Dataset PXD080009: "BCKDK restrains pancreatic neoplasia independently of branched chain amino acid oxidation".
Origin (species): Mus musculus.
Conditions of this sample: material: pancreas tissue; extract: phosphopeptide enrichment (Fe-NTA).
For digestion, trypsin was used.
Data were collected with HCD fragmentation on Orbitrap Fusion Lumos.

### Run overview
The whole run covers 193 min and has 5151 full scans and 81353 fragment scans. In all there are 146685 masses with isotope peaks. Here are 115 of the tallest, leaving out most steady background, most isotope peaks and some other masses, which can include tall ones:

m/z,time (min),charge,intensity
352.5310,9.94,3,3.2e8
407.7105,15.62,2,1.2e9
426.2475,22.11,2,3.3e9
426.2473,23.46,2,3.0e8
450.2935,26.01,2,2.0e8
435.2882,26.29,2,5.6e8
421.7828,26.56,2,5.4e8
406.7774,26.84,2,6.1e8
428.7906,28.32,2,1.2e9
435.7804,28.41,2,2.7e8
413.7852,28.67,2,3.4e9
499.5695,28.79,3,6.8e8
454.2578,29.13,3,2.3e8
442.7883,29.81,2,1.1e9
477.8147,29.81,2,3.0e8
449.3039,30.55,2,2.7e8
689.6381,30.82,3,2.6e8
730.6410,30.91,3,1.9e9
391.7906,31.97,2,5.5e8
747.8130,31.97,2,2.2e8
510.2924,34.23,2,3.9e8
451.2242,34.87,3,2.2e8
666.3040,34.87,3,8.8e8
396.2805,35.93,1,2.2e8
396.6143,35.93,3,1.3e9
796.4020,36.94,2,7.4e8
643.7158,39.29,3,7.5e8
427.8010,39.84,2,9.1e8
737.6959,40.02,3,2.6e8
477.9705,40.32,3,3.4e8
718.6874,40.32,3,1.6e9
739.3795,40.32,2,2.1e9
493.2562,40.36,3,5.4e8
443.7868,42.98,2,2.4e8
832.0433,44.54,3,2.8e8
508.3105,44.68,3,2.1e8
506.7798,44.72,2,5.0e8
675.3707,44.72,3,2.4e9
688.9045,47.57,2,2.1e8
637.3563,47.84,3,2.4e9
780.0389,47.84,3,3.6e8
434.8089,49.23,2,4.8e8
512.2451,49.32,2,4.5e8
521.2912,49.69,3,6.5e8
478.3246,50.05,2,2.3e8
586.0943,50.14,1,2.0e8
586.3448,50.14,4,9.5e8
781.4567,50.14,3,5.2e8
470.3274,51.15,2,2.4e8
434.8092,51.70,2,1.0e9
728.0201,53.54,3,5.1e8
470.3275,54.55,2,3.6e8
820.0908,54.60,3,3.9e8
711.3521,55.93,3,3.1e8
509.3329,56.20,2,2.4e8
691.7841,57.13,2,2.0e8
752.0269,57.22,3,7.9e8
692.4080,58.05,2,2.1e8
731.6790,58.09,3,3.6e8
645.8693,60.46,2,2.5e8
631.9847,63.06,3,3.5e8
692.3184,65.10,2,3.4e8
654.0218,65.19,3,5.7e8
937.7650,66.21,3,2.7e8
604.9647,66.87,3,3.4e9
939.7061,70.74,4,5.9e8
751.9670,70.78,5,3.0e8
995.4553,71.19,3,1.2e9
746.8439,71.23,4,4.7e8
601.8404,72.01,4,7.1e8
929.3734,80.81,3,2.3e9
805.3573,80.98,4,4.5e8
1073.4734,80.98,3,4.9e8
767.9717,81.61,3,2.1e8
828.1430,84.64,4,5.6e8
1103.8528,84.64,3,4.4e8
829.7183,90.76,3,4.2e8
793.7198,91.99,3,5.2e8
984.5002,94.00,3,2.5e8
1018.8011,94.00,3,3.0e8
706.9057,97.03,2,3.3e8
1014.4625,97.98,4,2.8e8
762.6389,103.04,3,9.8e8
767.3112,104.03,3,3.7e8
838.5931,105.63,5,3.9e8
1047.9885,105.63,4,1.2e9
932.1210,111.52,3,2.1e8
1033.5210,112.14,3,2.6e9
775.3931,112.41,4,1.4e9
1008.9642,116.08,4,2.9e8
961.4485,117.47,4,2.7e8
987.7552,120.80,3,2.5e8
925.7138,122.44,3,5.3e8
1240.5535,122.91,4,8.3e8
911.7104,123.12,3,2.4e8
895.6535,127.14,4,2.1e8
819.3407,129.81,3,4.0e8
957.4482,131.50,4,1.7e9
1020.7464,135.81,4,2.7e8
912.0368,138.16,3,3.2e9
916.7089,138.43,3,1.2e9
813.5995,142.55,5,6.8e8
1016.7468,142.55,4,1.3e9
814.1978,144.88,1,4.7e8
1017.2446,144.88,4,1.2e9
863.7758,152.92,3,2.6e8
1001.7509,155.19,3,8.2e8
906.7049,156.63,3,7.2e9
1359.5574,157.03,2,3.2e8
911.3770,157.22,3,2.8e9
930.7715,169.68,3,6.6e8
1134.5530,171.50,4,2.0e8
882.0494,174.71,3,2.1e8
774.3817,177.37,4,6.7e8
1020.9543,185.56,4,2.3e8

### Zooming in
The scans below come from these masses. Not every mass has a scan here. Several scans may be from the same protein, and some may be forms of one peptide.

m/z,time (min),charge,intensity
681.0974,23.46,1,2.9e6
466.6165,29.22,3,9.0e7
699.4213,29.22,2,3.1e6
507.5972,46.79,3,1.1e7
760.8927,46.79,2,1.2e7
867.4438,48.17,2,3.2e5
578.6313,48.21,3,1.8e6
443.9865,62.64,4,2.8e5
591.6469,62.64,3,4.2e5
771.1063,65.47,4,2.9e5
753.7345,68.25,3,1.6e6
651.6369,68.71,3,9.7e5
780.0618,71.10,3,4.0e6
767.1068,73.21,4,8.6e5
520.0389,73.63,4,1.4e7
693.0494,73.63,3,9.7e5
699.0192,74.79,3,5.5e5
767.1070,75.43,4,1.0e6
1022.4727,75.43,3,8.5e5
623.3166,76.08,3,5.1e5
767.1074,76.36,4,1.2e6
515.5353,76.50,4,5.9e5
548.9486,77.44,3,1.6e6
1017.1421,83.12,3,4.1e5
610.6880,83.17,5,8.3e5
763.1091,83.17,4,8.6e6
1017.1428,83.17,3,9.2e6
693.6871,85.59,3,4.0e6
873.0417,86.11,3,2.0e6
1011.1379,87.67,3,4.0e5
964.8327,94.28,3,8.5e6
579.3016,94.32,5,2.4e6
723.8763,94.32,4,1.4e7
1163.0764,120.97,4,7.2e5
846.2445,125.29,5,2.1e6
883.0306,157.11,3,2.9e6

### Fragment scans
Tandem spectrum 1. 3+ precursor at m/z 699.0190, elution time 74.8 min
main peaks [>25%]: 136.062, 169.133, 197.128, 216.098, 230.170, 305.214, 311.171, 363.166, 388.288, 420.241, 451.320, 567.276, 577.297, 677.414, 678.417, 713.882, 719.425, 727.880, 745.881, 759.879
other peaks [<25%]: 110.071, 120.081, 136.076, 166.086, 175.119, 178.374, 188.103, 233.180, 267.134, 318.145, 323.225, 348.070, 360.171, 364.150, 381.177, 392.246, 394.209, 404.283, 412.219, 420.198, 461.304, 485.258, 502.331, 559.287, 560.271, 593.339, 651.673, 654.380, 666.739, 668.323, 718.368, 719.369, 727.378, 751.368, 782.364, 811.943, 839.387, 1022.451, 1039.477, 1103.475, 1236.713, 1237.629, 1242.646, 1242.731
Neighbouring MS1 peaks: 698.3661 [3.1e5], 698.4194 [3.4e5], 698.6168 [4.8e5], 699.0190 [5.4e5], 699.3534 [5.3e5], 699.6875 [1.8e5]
Candidates, best first: {"(tmtpro)-DM(ox)TNGSC(cam)K(tmtpro)PVNTF": "very high, 99%"}
Source protein: Ribonuclease pancreatic (Rnase1, P00683)
Assigned peaks:
166.086 y1
267.134 y2
381.177 y3
577.297 y5
420.241 b1
567.276 b2
668.323 b3
782.364 b4
839.387 b5
759.879 b8++
363.166 y3-H2O
364.150 y3-NH3
559.287 y5-H2O
560.271 y5-NH3
718.368 b4-CH4SO
1022.451 b7-CH4SO
751.368 b8-NH3++
392.246 a1
311.171 int(PVN)
412.219 int(PVNT)
120.081 F immonium
305.214 cleaved tag

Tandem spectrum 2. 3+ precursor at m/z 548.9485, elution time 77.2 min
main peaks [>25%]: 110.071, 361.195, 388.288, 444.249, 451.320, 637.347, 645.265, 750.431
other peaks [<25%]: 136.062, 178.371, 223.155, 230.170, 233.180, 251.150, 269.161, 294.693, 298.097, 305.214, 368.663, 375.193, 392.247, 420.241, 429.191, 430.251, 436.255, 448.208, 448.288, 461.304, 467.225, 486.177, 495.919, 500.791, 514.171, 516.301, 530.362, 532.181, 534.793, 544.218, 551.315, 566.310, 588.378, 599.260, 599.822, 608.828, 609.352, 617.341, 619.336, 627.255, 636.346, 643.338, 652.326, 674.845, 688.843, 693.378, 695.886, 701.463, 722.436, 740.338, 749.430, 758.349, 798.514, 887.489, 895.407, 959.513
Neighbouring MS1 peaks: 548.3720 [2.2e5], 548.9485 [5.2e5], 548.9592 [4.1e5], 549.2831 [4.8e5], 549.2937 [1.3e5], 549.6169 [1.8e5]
Candidates, best first: {"(tmtpro)-SSSALHITDC(cam)HL": "very high, 99%"}
Source protein: Ribonuclease pancreatic (Rnase1, P00683)
Assigned peaks:
269.161 y2
429.191 y3
544.218 y4
645.265 y5
758.349 y6
895.407 y7
448.208 y7++
392.247 b1
566.310 b3
637.347 b4
750.431 b5
887.489 b6
444.249 b6++
500.791 b7++
551.315 b8++
608.828 b9++
688.843 b10++
251.150 y2-H2O
627.255 y5-H2O
740.338 y6-H2O
619.336 b4-H2O
599.822 b9-H2O++
609.352 a4
722.436 a5
298.097 int(C(cam)H)
467.225 int(HITD)
514.171 int(TDC(cam)H)
110.071 H immonium
305.214 cleaved tag

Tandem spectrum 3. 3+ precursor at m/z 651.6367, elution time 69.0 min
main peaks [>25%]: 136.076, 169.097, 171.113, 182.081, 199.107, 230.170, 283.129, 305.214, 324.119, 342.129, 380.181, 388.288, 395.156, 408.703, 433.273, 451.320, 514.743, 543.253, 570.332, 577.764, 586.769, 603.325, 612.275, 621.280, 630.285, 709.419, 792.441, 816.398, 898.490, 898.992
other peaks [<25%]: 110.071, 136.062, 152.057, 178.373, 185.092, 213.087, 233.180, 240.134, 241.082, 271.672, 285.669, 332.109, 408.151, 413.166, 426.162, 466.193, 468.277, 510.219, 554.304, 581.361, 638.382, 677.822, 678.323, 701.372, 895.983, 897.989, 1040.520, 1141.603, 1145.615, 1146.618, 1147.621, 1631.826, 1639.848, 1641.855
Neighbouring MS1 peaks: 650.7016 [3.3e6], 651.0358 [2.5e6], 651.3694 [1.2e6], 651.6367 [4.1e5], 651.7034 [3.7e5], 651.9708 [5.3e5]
Candidates, best first: {"(tmtpro)-QHMDPDGSSINSPTY": "very high, 99%"}
Source protein: Ribonuclease pancreatic (Rnase1, P00683)
Assigned peaks:
182.081 y1
283.129 y2
380.181 y3
433.273 b1
570.332 b2
285.669 b2++
701.372 b3
816.398 b4
408.703 b4++
514.743 b6++
543.253 b7++
586.769 b8++
630.285 b9++
577.764 b8-H2O++
621.280 b9-H2O++
677.822 b10-H2O++
110.071 H immonium
136.076 Y immonium
305.214 cleaved tag
678.323 b10-H2O++ iso1

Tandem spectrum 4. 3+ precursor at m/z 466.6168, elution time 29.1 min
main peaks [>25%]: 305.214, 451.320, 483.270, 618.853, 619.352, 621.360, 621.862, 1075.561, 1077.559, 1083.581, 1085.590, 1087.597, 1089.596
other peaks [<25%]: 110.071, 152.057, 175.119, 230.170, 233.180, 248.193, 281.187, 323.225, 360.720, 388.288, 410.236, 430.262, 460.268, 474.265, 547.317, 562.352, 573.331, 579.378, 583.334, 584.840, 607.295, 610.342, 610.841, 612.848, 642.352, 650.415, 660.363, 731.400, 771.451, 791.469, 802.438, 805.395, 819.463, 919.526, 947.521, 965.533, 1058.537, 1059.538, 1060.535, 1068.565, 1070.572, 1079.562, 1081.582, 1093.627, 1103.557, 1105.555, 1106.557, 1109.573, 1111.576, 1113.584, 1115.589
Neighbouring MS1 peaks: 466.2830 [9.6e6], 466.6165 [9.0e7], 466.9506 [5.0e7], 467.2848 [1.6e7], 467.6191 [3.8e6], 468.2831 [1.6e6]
Candidates, best first: {"(tmtpro)-RESAAQK(tmtpro)": "high, 90%"}
Source protein: Ribonuclease pancreatic (Rnase1, P00683)
Assigned peaks:
451.320 y1
579.378 y2
650.415 y3
819.463 b5
410.236 b5++
947.521 b6
474.265 b6++
562.352 y2-NH3
573.331 b2-NH3
660.363 b3-NH3
731.400 b4-NH3
802.438 b5-NH3
791.469 a5
919.526 a6
305.214 cleaved tag

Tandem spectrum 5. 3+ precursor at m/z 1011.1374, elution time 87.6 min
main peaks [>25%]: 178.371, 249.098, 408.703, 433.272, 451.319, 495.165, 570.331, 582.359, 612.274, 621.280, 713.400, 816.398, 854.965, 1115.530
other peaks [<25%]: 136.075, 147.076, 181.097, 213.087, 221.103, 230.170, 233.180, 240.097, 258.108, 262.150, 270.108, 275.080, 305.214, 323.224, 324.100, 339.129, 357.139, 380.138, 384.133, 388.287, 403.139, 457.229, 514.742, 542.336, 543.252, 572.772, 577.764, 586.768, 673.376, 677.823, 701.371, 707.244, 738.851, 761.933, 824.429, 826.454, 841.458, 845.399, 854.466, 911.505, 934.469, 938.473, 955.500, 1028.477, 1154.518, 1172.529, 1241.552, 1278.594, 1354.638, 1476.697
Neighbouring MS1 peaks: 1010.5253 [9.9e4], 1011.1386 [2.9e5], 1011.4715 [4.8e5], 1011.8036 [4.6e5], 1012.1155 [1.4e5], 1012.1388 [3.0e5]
Candidates, best first: not identified

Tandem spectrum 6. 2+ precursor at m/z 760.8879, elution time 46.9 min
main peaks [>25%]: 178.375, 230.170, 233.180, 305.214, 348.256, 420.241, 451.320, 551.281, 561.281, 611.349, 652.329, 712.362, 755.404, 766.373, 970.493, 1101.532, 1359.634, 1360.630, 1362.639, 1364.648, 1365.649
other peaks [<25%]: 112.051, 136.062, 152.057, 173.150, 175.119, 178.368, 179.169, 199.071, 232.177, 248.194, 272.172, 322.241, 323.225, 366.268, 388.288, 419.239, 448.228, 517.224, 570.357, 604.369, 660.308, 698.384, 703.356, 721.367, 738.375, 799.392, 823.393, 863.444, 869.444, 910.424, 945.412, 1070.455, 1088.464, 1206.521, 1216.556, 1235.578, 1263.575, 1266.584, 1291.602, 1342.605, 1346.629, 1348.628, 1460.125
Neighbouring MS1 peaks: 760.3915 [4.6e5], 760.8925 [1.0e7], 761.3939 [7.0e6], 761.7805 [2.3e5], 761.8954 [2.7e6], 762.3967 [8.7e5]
Candidates, best first: {"(tmtpro)-DMTNGSC(cam)K(tmtpro)": "very high, 99%"}
Source protein: Ribonuclease pancreatic (Rnase1, P00683)
Assigned peaks:
451.320 y1
611.349 y2
698.384 y3
755.404 y4
869.444 y5
970.493 y6
1101.532 y7
420.241 b1
551.281 b2
652.329 b3
766.373 b4
823.393 b5
910.424 b6
1070.455 b7
738.375 y4-NH3
305.214 cleaved tag

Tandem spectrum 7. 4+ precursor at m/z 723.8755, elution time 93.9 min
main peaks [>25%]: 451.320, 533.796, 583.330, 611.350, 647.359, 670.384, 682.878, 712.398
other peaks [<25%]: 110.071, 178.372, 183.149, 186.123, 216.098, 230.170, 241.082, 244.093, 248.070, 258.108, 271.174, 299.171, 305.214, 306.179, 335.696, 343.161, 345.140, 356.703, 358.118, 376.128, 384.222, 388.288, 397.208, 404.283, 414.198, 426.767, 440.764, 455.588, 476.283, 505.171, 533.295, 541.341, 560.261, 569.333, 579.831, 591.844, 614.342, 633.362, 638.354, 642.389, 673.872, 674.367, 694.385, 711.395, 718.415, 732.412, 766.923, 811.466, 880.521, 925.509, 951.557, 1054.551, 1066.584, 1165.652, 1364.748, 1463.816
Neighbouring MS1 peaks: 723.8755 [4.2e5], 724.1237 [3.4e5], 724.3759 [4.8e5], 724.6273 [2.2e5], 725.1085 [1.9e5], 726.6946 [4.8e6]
Candidates, best first: {"(tmtpro)-VHEPLADVQAVC(cam)SQENVTC(cam)K(tmtpro)": "very high, 99%"}
Source protein: Ribonuclease pancreatic (Rnase1, P00683)
Assigned peaks:
451.320 y1
611.350 y2
306.179 y2++
712.398 y3
356.703 y3++
811.466 y4
925.509 y5
1054.551 y6
404.283 b1
541.341 b2
271.174 b2++
670.384 b3
335.696 b3++
384.222 b4++
880.521 b5
440.764 b5++
951.557 b6
476.283 b6++
1066.584 b7
533.796 b7++
1165.652 b8
583.330 b8++
647.359 b9++
1364.748 b10
682.878 b10++
1463.816 b11
732.412 b11++
694.385 y3-H2O
638.354 b9-H2O++
673.872 b10-H2O++
674.367 b10-NH3++
642.389 a3
216.098 int(SQ)
244.093 int(EN)
248.070 int(C(cam)S)
258.108 int(QE)
299.171 int(VQA)
343.161 int(DVQ)
345.140 int(SQE)
358.118 int(C(cam)SQ-H2O)
376.128 int(C(cam)SQ)
397.208 int(PLAD)
414.198 int(ADVQ)
505.171 int(C(cam)SQE)
110.071 H immonium
305.214 cleaved tag

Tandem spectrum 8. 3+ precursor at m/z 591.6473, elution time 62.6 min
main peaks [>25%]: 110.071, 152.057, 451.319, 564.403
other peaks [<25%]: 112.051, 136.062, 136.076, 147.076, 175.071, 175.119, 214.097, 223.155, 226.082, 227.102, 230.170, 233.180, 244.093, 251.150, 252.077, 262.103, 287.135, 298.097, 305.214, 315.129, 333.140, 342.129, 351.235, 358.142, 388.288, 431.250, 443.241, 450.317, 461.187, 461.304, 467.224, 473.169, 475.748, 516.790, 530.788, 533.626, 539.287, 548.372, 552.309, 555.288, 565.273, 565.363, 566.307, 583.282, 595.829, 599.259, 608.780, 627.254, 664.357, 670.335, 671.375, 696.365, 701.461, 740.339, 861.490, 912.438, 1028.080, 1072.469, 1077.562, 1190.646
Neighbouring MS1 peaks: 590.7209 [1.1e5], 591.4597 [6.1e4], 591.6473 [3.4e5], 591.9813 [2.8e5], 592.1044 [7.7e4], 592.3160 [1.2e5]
Candidates, best first: {"SSSALHITDC(cam)HLK(tmtpro)": "very high, 99%"}
Source protein: Ribonuclease pancreatic (Rnase1, P00683)
Assigned peaks:
451.319 y1
564.403 y2
701.461 y3
351.235 y3++
861.490 y4
431.250 y4++
1077.562 y6
539.287 y6++
1190.646 y7
595.829 y7++
664.357 y8++
533.626 y11+++
175.071 b2
262.103 b3
333.140 b4
583.282 b6
696.365 b7
912.438 b9
1072.469 b10
244.093 b3-H2O
315.129 b4-H2O
565.273 b6-H2O
147.076 a2
555.288 a6
223.155 int(LH-CO)
251.150 int(LH)
298.097 int(C(cam)H)
467.224 int(HITD)
110.071 H immonium
305.214 cleaved tag

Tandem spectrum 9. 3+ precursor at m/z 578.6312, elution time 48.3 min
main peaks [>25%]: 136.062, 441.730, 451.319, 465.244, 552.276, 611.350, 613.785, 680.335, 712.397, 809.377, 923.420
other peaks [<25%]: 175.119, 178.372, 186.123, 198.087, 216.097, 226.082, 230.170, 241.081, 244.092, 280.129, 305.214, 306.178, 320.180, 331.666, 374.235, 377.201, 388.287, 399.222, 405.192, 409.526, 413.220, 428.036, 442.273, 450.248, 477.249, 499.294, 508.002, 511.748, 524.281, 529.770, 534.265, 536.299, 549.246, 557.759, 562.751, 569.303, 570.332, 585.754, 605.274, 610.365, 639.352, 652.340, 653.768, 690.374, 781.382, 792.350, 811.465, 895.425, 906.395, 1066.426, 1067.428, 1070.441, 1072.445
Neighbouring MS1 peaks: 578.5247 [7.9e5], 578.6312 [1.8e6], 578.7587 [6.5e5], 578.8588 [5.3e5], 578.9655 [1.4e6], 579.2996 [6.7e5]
Relative to scan 7, this peptide measures about 1158.60 Da lighter. Recurring here: that scan's y1, y2, y2++, y3 and y4.
Candidates, best first: {"(tmtpro)-C(cam)SQENVTC(cam)K(tmtpro)": "very high, 99%"}
Source protein: Ribonuclease pancreatic (Rnase1, P00683)
Assigned peaks:
451.319 y1
611.350 y2
306.178 y2++
712.397 y3
811.465 y4
465.244 b1
552.276 b2
680.335 b3
809.377 b4
923.420 b5
534.265 b2-H2O
792.350 b4-NH3
906.395 b5-NH3
524.281 a2
652.340 a3
781.382 a4
895.425 a5
198.087 int(SQ-H2O)
216.097 int(SQ)
226.082 int(EN-H2O)
244.092 int(EN)
305.214 cleaved tag

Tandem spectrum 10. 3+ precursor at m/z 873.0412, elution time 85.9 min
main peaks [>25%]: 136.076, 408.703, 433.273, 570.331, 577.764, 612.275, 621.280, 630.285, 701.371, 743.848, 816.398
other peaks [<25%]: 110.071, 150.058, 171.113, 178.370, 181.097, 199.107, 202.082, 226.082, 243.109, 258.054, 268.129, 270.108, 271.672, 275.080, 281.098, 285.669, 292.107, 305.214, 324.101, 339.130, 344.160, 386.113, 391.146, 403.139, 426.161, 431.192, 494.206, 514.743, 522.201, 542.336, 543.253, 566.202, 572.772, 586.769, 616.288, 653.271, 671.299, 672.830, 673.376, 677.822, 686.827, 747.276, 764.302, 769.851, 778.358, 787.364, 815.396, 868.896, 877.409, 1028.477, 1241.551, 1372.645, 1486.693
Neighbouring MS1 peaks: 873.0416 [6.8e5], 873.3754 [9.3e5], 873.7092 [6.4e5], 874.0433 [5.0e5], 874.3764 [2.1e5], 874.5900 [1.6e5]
Relative to scan 3, this peptide measures about 664.21 Da heavier. Shared peaks include scan 3's b2++, b3, b4, b4++, b6++, b7++, b8++ and b9++.
Candidates, best first: {"(tmtpro)-QHMDPDGSSINSPTYC(cam)NQMM": "very high, 99%"}
Source protein: Ribonuclease pancreatic (Rnase1, P00683)
Assigned peaks:
150.058 y1
281.098 y2
433.273 b1
570.331 b2
285.669 b2++
701.371 b3
816.398 b4
408.703 b4++
1028.477 b6
514.743 b6++
543.253 b7++
586.769 b8++
630.285 b9++
1372.645 b10
686.827 b10++
1486.693 b11
743.848 b11++
787.364 b12++
391.146 y3-H2O
577.764 b8-H2O++
1241.551 b9-H2O
621.280 b9-H2O++
677.822 b10-H2O++
778.358 b12-H2O++
877.409 b14-H2O++
542.336 a2
673.376 a3
171.113 int(PT-CO)
181.097 int(PT-H2O)
199.107 int(PT)
202.082 int(NS)
243.109 int(NQ)
270.108 int(PDG)
275.080 int(C(cam)N)
324.101 int(YC(cam))
403.139 int(C(cam)NQ)
522.201 int(PTYC(cam))
566.202 int(YC(cam)NQ)
764.302 int(PTYC(cam)NQ)
110.071 H immonium
136.076 Y immonium
305.214 cleaved tag

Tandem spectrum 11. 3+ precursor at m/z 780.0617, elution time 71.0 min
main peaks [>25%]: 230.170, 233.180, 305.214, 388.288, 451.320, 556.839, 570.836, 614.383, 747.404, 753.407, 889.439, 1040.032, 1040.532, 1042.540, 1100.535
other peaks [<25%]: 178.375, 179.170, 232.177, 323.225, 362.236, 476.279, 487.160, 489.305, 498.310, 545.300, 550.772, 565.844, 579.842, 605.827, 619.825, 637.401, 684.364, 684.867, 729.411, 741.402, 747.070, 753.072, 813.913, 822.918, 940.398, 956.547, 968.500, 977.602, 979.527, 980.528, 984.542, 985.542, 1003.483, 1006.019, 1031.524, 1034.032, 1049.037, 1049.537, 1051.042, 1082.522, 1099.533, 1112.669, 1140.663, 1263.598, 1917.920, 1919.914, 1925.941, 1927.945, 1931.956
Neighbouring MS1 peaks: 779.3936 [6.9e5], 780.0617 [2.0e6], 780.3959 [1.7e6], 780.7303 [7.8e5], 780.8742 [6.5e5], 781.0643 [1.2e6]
Candidates, best first: {"(tmtpro)-GNS(ph)K(tmtpro)YPNC(cam)DYK(tmtpro)": "very high, 99%"}
Source protein: Ribonuclease pancreatic (Rnase1, P00683)
Assigned peaks:
451.320 y1
614.383 y2
729.411 y3
889.439 y4
1003.483 y5
1100.535 y6
550.772 y6++
1263.598 y7
362.236 b1
476.279 b2
619.825 b5++
1082.522 y6-H2O
545.300 b3-H3PO4
977.602 b4-H3PO4
489.305 b4-H3PO4++
1140.663 b5-H3PO4
570.836 b5-H3PO4++
813.913 b9-H3PO4++
747.404 precursor-H3PO4+++
487.160 int(PNC(cam)D)
305.214 cleaved tag

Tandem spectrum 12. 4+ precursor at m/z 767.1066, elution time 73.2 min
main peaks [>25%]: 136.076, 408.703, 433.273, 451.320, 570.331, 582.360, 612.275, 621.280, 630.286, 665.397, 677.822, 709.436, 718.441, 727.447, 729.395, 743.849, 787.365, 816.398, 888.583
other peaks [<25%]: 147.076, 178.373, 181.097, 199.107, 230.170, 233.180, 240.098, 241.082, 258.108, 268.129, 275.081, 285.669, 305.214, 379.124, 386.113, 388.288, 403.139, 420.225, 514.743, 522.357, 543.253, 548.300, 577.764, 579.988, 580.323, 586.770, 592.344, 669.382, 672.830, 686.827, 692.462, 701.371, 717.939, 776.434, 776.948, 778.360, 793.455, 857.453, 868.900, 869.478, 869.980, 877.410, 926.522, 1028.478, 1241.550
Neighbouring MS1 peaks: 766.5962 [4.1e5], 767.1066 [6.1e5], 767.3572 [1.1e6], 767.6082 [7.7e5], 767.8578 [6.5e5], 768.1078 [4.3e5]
Against scan 10, this peptide measures about 448.30 Da heavier. Shared peaks include scan 10's b6, b6++, b7++, b8++, b9++, b10++, b11++ and b12++. Shifted by that mass: scan 10's y2 to 729.395 (y3 here).
Candidates, best first: {"(tmtpro)-QHMDPDGSSINSPTYC(cam)NQM(ox)MK(tmtpro)": "very high, 98%"}
Source protein: Ribonuclease pancreatic (Rnase1, P00683)
Assigned peaks:
451.320 y1
582.360 y2
729.395 y3
857.453 y4
433.273 b1
570.331 b2
285.669 b2++
701.371 b3
816.398 b4
408.703 b4++
1028.478 b6
514.743 b6++
543.253 b7++
586.770 b8++
630.286 b9++
686.827 b10++
743.849 b11++
787.365 b12++
665.397 y3-CH4SO
793.455 y4-CH4SO
577.764 b8-H2O++
1241.550 b9-H2O
621.280 b9-H2O++
677.822 b10-H2O++
778.360 b12-H2O++
877.410 b14-H2O++
181.097 int(PT-H2O)
199.107 int(PT)
275.081 int(C(cam)N)
403.139 int(C(cam)NQ)
136.076 Y immonium
305.214 cleaved tag

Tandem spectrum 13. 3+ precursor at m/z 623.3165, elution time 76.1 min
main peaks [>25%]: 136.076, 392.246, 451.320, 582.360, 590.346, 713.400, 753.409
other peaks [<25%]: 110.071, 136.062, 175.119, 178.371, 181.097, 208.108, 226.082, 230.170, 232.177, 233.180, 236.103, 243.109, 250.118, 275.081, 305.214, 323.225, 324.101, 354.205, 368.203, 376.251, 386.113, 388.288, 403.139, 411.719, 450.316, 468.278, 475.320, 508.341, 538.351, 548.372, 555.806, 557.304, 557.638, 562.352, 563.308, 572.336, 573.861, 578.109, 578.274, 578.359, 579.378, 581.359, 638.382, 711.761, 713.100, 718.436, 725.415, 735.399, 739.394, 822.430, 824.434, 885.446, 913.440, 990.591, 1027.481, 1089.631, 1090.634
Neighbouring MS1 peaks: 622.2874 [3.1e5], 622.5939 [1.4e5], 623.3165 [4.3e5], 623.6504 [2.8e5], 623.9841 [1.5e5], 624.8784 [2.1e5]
Candidates, best first: {"(tmtpro)-SPTYC(cam)NQMMK(tmtpro)": "very high, 99%"}
Source protein: Ribonuclease pancreatic (Rnase1, P00683)
Assigned peaks:
451.320 y1
582.360 y2
713.400 y3
392.246 b1
590.346 b3
753.409 b4
913.440 b5
1027.481 b6
824.434 y4-NH3
572.336 b3-H2O
735.399 b4-H2O
562.352 a3
725.415 a4
885.446 a5
243.109 int(NQ)
275.081 int(C(cam)N)
324.101 int(YC(cam))
403.139 int(C(cam)NQ)
136.076 Y immonium
305.214 cleaved tag

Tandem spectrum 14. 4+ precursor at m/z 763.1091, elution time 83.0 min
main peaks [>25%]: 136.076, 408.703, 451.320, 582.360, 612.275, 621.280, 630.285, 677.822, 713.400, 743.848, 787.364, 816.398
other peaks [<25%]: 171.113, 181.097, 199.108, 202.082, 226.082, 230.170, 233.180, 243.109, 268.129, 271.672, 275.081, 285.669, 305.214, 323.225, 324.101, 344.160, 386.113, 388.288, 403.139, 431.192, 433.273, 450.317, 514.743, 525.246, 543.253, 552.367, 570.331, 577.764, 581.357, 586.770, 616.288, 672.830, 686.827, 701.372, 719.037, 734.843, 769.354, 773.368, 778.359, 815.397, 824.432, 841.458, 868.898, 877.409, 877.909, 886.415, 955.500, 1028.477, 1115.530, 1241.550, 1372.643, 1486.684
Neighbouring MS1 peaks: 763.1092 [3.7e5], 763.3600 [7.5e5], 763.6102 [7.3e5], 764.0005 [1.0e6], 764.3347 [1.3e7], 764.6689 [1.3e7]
Relative to scan 12, the neutral mass is about 15.99 Da lighter. Shared peaks include that scan's b7++, b8++, b9++, b10++, b11++, b12++, y1 and y2. Shifted by that mass: that scan's y3 to 713.400, y4 to 841.458.
Candidates, best first: {"(tmtpro)-QHMDPDGSSINSPTYC(cam)NQMMK(tmtpro)": "very high, 99%"}
Source protein: Ribonuclease pancreatic (Rnase1, P00683)
Assigned peaks:
451.320 y1
582.360 y2
713.400 y3
841.458 y4
955.500 y5
1115.530 y6
433.273 b1
570.331 b2
285.669 b2++
701.372 b3
816.398 b4
408.703 b4++
1028.477 b6
514.743 b6++
543.253 b7++
586.770 b8++
630.285 b9++
1372.643 b10
686.827 b10++
1486.684 b11
743.848 b11++
787.364 b12++
886.415 b14++
824.432 y4-NH3
773.368 y10-H2O++
577.764 b8-H2O++
1241.550 b9-H2O
621.280 b9-H2O++
677.822 b10-H2O++
734.843 b11-H2O++
778.359 b12-H2O++
877.409 b14-H2O++
877.909 b14-NH3++
171.113 int(PT-CO)
181.097 int(PT-H2O)
199.108 int(PT)
202.082 int(NS)
243.109 int(NQ)
275.081 int(C(cam)N)
324.101 int(YC(cam))
403.139 int(C(cam)NQ)
136.076 Y immonium
305.214 cleaved tag

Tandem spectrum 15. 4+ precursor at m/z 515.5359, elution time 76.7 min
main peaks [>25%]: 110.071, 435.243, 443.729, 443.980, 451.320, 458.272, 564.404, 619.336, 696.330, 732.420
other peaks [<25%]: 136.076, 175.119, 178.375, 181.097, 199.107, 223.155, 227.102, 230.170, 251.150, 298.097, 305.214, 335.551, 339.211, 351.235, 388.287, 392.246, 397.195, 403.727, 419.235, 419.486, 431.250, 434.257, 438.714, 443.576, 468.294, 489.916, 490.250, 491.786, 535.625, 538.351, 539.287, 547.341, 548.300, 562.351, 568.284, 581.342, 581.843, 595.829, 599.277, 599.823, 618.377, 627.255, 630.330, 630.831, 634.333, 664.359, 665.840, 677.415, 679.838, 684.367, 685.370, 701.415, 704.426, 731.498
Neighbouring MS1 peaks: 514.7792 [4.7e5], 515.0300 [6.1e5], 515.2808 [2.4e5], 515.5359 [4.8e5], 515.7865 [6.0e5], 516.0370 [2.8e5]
Candidates, best first: {"(tmtpro)-SSS(-h2o)ALHITDC(cam)HLK(tmtpro)": "low, 45%", "(tmtpro)-SS(-h2o)SALHITDC(cam)HLK(tmtpro)": "low, 45%"}
Source protein: Ribonuclease pancreatic (Rnase1, P00683)
Assigned peaks, taking the likeliest candidate:
451.320 y1
564.404 y2
351.235 y3++
431.250 y4++
539.287 y6++
595.829 y7++
664.359 y8++
392.246 b1
548.300 b3
619.336 b4
732.420 b5
435.243 b6++
491.786 b7++
599.823 b9++
679.838 b10++
704.426 a5
223.155 int(LH-CO)
251.150 int(LH)
298.097 int(C(cam)H)
110.071 H immonium
305.214 cleaved tag

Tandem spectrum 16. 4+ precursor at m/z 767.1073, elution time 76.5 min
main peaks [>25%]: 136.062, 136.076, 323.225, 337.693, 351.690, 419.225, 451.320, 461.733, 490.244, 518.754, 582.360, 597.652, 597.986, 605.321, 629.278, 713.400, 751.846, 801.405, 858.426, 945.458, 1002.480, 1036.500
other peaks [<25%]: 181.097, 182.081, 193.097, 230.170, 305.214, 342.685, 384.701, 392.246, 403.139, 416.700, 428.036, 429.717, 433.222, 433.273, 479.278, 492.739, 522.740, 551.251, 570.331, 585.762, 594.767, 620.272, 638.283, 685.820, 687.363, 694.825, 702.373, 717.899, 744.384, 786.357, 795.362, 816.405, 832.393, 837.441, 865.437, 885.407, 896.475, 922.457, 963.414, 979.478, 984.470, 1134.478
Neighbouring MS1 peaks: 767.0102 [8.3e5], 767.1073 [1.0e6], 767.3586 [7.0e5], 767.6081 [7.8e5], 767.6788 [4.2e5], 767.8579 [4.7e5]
Same precursor as scan 12, but 3 min later. A modification may sit on another residue here, which would move the fragments between the two sites. The peaks in common include scan 12's b1, b2, y1 and y2.
Candidates, best first: {"(tmtpro)-QHM(ox)DPDGSSINSPTYC(cam)NQMMK(tmtpro)": "very high, 99%"}
Source protein: Ribonuclease pancreatic (Rnase1, P00683)
Assigned peaks:
451.320 y1
582.360 y2
713.400 y3
433.273 b1
570.331 b2
832.393 b4
416.700 b4++
522.740 b6++
551.251 b7++
594.767 b8++
638.283 b9++
694.825 b10++
751.846 b11++
795.362 b12++
585.762 b8-H2O++
629.278 b9-H2O++
685.820 b10-H2O++
786.357 b12-H2O++
885.407 b14-H2O++
403.139 int(C(cam)NQ)
136.076 Y immonium
305.214 cleaved tag

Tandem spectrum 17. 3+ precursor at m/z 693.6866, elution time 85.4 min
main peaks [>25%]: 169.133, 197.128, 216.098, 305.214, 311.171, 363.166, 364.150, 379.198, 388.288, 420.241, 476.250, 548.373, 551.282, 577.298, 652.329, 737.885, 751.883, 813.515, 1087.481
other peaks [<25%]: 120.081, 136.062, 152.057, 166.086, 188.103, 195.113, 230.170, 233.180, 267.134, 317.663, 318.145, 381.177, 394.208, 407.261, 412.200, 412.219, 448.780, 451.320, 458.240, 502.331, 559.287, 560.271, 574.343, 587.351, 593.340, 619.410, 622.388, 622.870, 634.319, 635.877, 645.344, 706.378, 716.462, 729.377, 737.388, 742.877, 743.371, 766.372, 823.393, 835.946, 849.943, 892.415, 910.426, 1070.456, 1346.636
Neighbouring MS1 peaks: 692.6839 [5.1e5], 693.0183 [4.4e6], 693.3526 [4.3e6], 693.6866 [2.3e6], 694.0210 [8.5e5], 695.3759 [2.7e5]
Relative to scan 1, the neutral mass is about 16.00 Da lighter. Shared peaks include scan 1's b1, y1, y2, y3 and y5. Moved by the same mass, divided by the ion's charge: that scan's b2 to 551.282, b3 to 652.329, b4 to 766.372, b5 to 823.393, b8++ to 751.883.
Candidates, best first: {"(tmtpro)-DMTNGSC(cam)K(tmtpro)PVNTF": "very high, 99%"}
Source protein: Ribonuclease pancreatic (Rnase1, P00683)
Assigned peaks:
166.086 y1
267.134 y2
381.177 y3
577.298 y5
420.241 b1
551.282 b2
652.329 b3
766.372 b4
823.393 b5
910.426 b6
1070.456 b7
751.883 b8++
849.943 b10++
363.166 y3-H2O
364.150 y3-NH3
559.287 y5-H2O
560.271 y5-NH3
634.319 b3-H2O
892.415 b6-H2O
742.877 b8-H2O++
743.371 b8-NH3++
311.171 int(PVN)
412.219 int(PVNT)
737.388 int(GSC(cam)K(tmtpro))
120.081 F immonium
305.214 cleaved tag

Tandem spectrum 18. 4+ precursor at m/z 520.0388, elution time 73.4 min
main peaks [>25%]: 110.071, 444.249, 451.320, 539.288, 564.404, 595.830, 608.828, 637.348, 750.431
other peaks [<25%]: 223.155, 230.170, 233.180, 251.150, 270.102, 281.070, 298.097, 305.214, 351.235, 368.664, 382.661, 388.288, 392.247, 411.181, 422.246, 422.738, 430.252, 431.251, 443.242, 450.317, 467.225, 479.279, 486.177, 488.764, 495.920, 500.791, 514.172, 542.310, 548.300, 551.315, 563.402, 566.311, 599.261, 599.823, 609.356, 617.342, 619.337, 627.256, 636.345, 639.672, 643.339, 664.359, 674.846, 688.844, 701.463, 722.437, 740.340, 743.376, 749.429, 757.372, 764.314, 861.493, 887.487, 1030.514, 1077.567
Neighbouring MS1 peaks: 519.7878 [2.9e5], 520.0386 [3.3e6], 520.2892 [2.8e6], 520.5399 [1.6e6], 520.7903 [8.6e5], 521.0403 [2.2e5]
Compared with scan 8, this peptide measures about 304.21 Da heavier. The peaks in common include scan 8's y3, y3++, y4, y4++, y6, y6++, y7++ and y8++. Moved by the same mass: that scan's b2 to 479.279, b3 to 566.311, b4 to 637.348, b6 to 887.487.
Candidates, best first: {"(tmtpro)-SSSALHITDC(cam)HLK(tmtpro)": "very high, 99%"}
Source protein: Ribonuclease pancreatic (Rnase1, P00683)
Assigned peaks:
451.320 y1
564.404 y2
701.463 y3
351.235 y3++
861.493 y4
431.251 y4++
488.764 y5++
1077.567 y6
539.288 y6++
595.830 y7++
664.359 y8++
443.242 y8+++
392.247 b1
479.279 b2
566.311 b3
637.348 b4
750.431 b5
887.487 b6
444.249 b6++
500.791 b7++
551.315 b8++
608.828 b9++
688.844 b10++
757.372 b11++
422.738 y4-NH3++
548.300 b3-H2O
619.337 b4-H2O
542.310 b8-H2O++
599.823 b9-H2O++
609.356 a4
722.437 a5
223.155 int(LH-CO)
251.150 int(LH)
270.102 int(C(cam)H-CO)
298.097 int(C(cam)H)
411.181 int(C(cam)HL)
467.225 int(HITD)
514.172 int(TDC(cam)H)
110.071 H immonium
305.214 cleaved tag

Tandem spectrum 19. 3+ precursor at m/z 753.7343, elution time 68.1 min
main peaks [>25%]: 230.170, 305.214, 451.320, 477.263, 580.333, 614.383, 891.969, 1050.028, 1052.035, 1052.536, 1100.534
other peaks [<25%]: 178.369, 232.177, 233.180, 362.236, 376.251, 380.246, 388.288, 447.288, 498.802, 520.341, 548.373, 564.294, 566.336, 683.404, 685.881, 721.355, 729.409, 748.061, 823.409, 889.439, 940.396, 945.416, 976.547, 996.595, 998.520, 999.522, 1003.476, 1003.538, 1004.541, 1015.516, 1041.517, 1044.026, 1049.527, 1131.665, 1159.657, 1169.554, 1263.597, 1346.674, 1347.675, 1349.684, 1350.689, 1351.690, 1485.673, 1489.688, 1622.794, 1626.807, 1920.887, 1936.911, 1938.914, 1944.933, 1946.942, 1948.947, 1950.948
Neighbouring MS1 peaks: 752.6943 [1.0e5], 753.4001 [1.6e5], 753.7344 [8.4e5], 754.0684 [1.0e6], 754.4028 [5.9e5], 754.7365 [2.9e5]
Against scan 11, this peptide measures about 78.98 Da lighter. Recurring here: scan 11's b1, y1, y2, y3, y4, y5, y6 and y7. Moved by the same mass, divided by the ion's charge: that scan's b5++ to 580.333.
Candidates, best first: {"(tmtpro)-GN(deam)SK(tmtpro)YPNC(cam)DYK(tmtpro)": "very high, 99%"}
Source protein: Ribonuclease pancreatic (Rnase1, P00683)
Assigned peaks:
451.320 y1
614.383 y2
729.409 y3
889.439 y4
1003.476 y5
1100.534 y6
1263.597 y7
891.969 y9++
362.236 b1
477.263 b2
564.294 b3
996.595 b4
498.802 b4++
1159.657 b5
580.333 b5++
685.881 b7++
823.409 b9++
1131.665 a5
748.061 precursor-NH3+++
520.341 int(SK(tmtpro))
683.404 int(SK(tmtpro)Y)
305.214 cleaved tag

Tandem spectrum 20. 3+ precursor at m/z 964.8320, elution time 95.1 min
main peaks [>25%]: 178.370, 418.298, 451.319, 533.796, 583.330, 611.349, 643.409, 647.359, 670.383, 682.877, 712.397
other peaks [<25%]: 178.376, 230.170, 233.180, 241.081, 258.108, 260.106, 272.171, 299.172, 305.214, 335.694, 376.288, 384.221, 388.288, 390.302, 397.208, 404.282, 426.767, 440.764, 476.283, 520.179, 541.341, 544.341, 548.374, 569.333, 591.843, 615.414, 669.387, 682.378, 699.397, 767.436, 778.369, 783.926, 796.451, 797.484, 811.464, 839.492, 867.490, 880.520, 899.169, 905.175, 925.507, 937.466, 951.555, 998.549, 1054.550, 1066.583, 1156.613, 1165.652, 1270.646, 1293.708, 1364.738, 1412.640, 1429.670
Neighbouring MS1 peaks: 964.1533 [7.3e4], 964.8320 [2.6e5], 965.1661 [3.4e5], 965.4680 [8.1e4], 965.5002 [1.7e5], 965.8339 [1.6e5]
Same neutral mass as scan 7, at another charge. Recurring here: scan 7's b10, b10++, y1, y2, y3, y4, y5 and y6.
Candidates, best first: {"(tmtpro)-VHEPLADVQAVC(cam)SQENVTC(cam)K(tmtpro)": "very high, 99%"}
Source protein: Ribonuclease pancreatic (Rnase1, P00683)
Assigned peaks:
451.319 y1
611.349 y2
712.397 y3
811.464 y4
925.507 y5
1054.550 y6
1429.670 y9
404.282 b1
541.341 b2
670.383 b3
335.694 b3++
767.436 b4
384.221 b4++
880.520 b5
440.764 b5++
951.555 b6
476.283 b6++
1066.583 b7
533.796 b7++
1165.652 b8
583.330 b8++
1293.708 b9
647.359 b9++
1364.738 b10
682.877 b10++
1412.640 y9-NH3
376.288 a1
258.108 int(QE)
260.106 int(VC(cam))
299.172 int(VQA)
397.208 int(PLAD)
305.214 cleaved tag

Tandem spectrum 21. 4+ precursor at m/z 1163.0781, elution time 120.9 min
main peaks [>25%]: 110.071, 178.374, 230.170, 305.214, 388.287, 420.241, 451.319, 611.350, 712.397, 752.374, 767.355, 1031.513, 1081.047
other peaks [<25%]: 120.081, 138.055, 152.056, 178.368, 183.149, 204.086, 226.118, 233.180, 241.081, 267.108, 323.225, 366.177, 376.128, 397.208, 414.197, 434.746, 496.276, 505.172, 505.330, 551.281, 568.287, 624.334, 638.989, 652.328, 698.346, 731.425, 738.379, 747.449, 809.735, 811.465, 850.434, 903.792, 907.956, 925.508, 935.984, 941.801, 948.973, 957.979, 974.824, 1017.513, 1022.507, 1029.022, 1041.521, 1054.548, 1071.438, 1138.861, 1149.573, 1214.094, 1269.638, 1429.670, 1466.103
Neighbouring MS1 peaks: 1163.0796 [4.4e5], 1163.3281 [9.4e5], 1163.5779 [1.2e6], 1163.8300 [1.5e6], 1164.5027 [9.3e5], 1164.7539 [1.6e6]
Against scan 20, this peptide measures about 1756.81 Da heavier. The peaks in common include scan 20's y1, y2, y3, y4, y5, y6 and y9. Shifted by that mass, divided by the ion's charge: scan 20's b3++ to 1214.094 (b16++ here).
Candidates, best first: {"(tmtpro)-DMTN(deam)GSC(cam)K(tmtpro)PVNTFVHEPLADVQAVC(cam)SQENVTC(cam)K(tmtpro)": "very high, 99%"}
Source protein: Ribonuclease pancreatic (Rnase1, P00683)
Assigned peaks:
451.319 y1
611.350 y2
712.397 y3
811.465 y4
925.508 y5
1054.548 y6
1269.638 y8
1429.670 y9
420.241 b1
551.281 b2
652.328 b3
767.355 b4
1071.438 b7
752.374 b8++
850.434 b10++
957.979 b12++
1031.513 b13++
1081.047 b14++
1149.573 b15++
1214.094 b16++
809.735 b16+++
941.801 b20+++
974.824 b21+++
1017.513 b22+++
948.973 b12-H2O++
1022.507 b13-H2O++
624.334 a3
267.108 int(HE)
366.177 int(VHE)
376.128 int(C(cam)SQ)
397.208 int(PLAD)
414.197 int(ADVQ)
496.276 int(PLADV)
505.172 int(C(cam)SQE)
110.071 H immonium
120.081 F immonium
305.214 cleaved tag

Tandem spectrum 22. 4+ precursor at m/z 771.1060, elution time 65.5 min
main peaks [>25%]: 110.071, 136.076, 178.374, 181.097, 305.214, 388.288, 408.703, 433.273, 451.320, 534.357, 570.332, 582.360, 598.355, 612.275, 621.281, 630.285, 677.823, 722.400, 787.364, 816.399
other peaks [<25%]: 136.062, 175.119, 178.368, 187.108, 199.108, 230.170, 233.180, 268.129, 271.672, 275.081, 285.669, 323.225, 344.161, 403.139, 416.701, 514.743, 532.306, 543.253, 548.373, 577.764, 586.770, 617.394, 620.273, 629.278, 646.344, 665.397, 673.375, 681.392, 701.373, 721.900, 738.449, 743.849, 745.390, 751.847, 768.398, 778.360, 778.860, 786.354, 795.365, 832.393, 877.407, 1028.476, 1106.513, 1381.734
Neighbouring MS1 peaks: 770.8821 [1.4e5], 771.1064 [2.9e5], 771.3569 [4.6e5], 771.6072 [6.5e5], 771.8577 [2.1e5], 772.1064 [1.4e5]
Against scan 16, the neutral mass is about 15.99 Da heavier. The peaks in common include scan 16's b1, b2 and y1. Moved by the same mass: scan 16's y2 to 598.355.
Candidates, best first: {"(tmtpro)-QHMDPDGSSINSPTYC(cam)NQM(ox)M(ox)K(tmtpro)": "very high, 99%"}
Source protein: Ribonuclease pancreatic (Rnase1, P00683)
Assigned peaks:
451.320 y1
598.355 y2
745.390 y3
433.273 b1
570.332 b2
285.669 b2++
701.373 b3
816.399 b4
408.703 b4++
1028.476 b6
514.743 b6++
543.253 b7++
586.770 b8++
630.285 b9++
743.849 b11++
787.364 b12++
534.357 y2-CH4SO
681.392 y3-CH4SO
577.764 b8-H2O++
621.281 b9-H2O++
677.823 b10-H2O++
778.360 b12-H2O++
877.407 b14-H2O++
673.375 a3
181.097 int(PT-H2O)
199.108 int(PT)
275.081 int(C(cam)N)
403.139 int(C(cam)NQ)
110.071 H immonium
136.076 Y immonium
305.214 cleaved tag
778.860 b12-H2O++ iso1

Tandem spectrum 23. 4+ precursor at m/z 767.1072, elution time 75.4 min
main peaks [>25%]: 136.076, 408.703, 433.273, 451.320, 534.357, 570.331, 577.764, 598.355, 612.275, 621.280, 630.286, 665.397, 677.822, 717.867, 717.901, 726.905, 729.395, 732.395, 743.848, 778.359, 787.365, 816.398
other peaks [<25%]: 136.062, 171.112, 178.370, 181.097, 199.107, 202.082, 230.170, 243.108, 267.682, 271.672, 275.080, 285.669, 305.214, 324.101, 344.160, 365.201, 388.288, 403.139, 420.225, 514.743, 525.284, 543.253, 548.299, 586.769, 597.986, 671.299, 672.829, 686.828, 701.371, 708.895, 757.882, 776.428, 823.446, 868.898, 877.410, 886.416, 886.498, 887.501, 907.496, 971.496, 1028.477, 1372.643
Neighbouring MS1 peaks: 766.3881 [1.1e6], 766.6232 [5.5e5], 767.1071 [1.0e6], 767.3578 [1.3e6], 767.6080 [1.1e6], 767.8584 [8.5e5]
Same precursor as scan 16. A modification may sit on another residue here, which would move the fragments between the two sites. Recurring here: scan 16's b1, b2 and y1.
Candidates, best first: {"(tmtpro)-QHMDPDGSSINSPTYC(cam)NQMM(ox)K(tmtpro)": "very high, 98%"}
Source protein: Ribonuclease pancreatic (Rnase1, P00683)
Assigned peaks:
451.320 y1
598.355 y2
729.395 y3
365.201 y3++
971.496 y5
433.273 b1
570.331 b2
285.669 b2++
701.371 b3
816.398 b4
408.703 b4++
1028.477 b6
514.743 b6++
543.253 b7++
586.769 b8++
630.286 b9++
1372.643 b10
686.828 b10++
743.848 b11++
787.365 b12++
886.416 b14++
534.357 y2-CH4SO
665.397 y3-CH4SO
907.496 y5-CH4SO
577.764 b8-H2O++
621.280 b9-H2O++
677.822 b10-H2O++
778.359 b12-H2O++
877.410 b14-H2O++
171.112 int(PT-CO)
181.097 int(PT-H2O)
199.107 int(PT)
202.082 int(NS)
243.108 int(NQ)
275.080 int(C(cam)N)
324.101 int(YC(cam))
403.139 int(C(cam)NQ)
136.076 Y immonium
305.214 cleaved tag

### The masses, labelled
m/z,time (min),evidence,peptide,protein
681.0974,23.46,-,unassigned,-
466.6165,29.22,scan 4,(tmtpro)-RESAAQK(tmtpro),Rnase1
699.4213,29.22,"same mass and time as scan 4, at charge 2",(tmtpro)-RESAAQK(tmtpro),Rnase1
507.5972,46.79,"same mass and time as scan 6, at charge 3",(tmtpro)-DMTNGSC(cam)K(tmtpro),Rnase1
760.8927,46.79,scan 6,(tmtpro)-DMTNGSC(cam)K(tmtpro),Rnase1
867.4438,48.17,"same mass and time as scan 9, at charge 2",(tmtpro)-C(cam)SQENVTC(cam)K(tmtpro),Rnase1
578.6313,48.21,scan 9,(tmtpro)-C(cam)SQENVTC(cam)K(tmtpro),Rnase1
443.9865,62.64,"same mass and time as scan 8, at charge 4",SSSALHITDC(cam)HLK(tmtpro),Rnase1
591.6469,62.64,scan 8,SSSALHITDC(cam)HLK(tmtpro),Rnase1
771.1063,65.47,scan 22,(tmtpro)-QHMDPDGSSINSPTYC(cam)NQM(ox)M(ox)K(tmtpro),Rnase1
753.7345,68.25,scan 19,(tmtpro)-GN(deam)SK(tmtpro)YPNC(cam)DYK(tmtpro),Rnase1
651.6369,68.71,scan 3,(tmtpro)-QHMDPDGSSINSPTY,Rnase1
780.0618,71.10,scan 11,(tmtpro)-GNS(ph)K(tmtpro)YPNC(cam)DYK(tmtpro),Rnase1
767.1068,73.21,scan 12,(tmtpro)-QHMDPDGSSINSPTYC(cam)NQM(ox)MK(tmtpro),Rnase1
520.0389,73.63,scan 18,(tmtpro)-SSSALHITDC(cam)HLK(tmtpro),Rnase1
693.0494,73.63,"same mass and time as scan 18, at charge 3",(tmtpro)-SSSALHITDC(cam)HLK(tmtpro),Rnase1
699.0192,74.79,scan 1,(tmtpro)-DM(ox)TNGSC(cam)K(tmtpro)PVNTF,Rnase1
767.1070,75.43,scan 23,(tmtpro)-QHMDPDGSSINSPTYC(cam)NQMM(ox)K(tmtpro),Rnase1
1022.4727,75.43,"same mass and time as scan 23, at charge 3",(tmtpro)-QHMDPDGSSINSPTYC(cam)NQMM(ox)K(tmtpro),Rnase1
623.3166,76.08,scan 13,(tmtpro)-SPTYC(cam)NQMMK(tmtpro),Rnase1
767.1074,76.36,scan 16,(tmtpro)-QHM(ox)DPDGSSINSPTYC(cam)NQMMK(tmtpro),Rnase1
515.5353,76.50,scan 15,(tmtpro)-SSS(-h2o)ALHITDC(cam)HLK(tmtpro) (site uncertain),Rnase1
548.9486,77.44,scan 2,(tmtpro)-SSSALHITDC(cam)HL,Rnase1
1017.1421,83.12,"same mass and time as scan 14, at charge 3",(tmtpro)-QHMDPDGSSINSPTYC(cam)NQMMK(tmtpro),Rnase1
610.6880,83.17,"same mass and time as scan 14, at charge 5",(tmtpro)-QHMDPDGSSINSPTYC(cam)NQMMK(tmtpro),Rnase1
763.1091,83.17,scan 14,(tmtpro)-QHMDPDGSSINSPTYC(cam)NQMMK(tmtpro),Rnase1
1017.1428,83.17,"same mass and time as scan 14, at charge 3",(tmtpro)-QHMDPDGSSINSPTYC(cam)NQMMK(tmtpro),Rnase1
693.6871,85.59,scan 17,(tmtpro)-DMTNGSC(cam)K(tmtpro)PVNTF,Rnase1
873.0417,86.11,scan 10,(tmtpro)-QHMDPDGSSINSPTYC(cam)NQMM,Rnase1
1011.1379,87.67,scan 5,unassigned,-
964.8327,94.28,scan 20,(tmtpro)-VHEPLADVQAVC(cam)SQENVTC(cam)K(tmtpro),Rnase1
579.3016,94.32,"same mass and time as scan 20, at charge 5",(tmtpro)-VHEPLADVQAVC(cam)SQENVTC(cam)K(tmtpro),Rnase1
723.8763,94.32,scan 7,(tmtpro)-VHEPLADVQAVC(cam)SQENVTC(cam)K(tmtpro),Rnase1
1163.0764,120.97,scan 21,(tmtpro)-DMTN(deam)GSC(cam)K(tmtpro)PVNTFVHEPLADVQAVC(cam)SQENVTC(cam)K(tmtpro),Rnase1
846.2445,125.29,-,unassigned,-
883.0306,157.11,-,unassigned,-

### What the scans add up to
- Scans 1, 2, 3, 4, 6, 7, 8, 9, 10, 11, 12, 13, 14, 15, 16, 17, 18, 19, 20, 21, 22 and 23: 13 peptides of Ribonuclease pancreatic (Rnase1, P00683). These scans cover residues 26-32, 36-56, 59-91 and 100-123 of its 149 residues.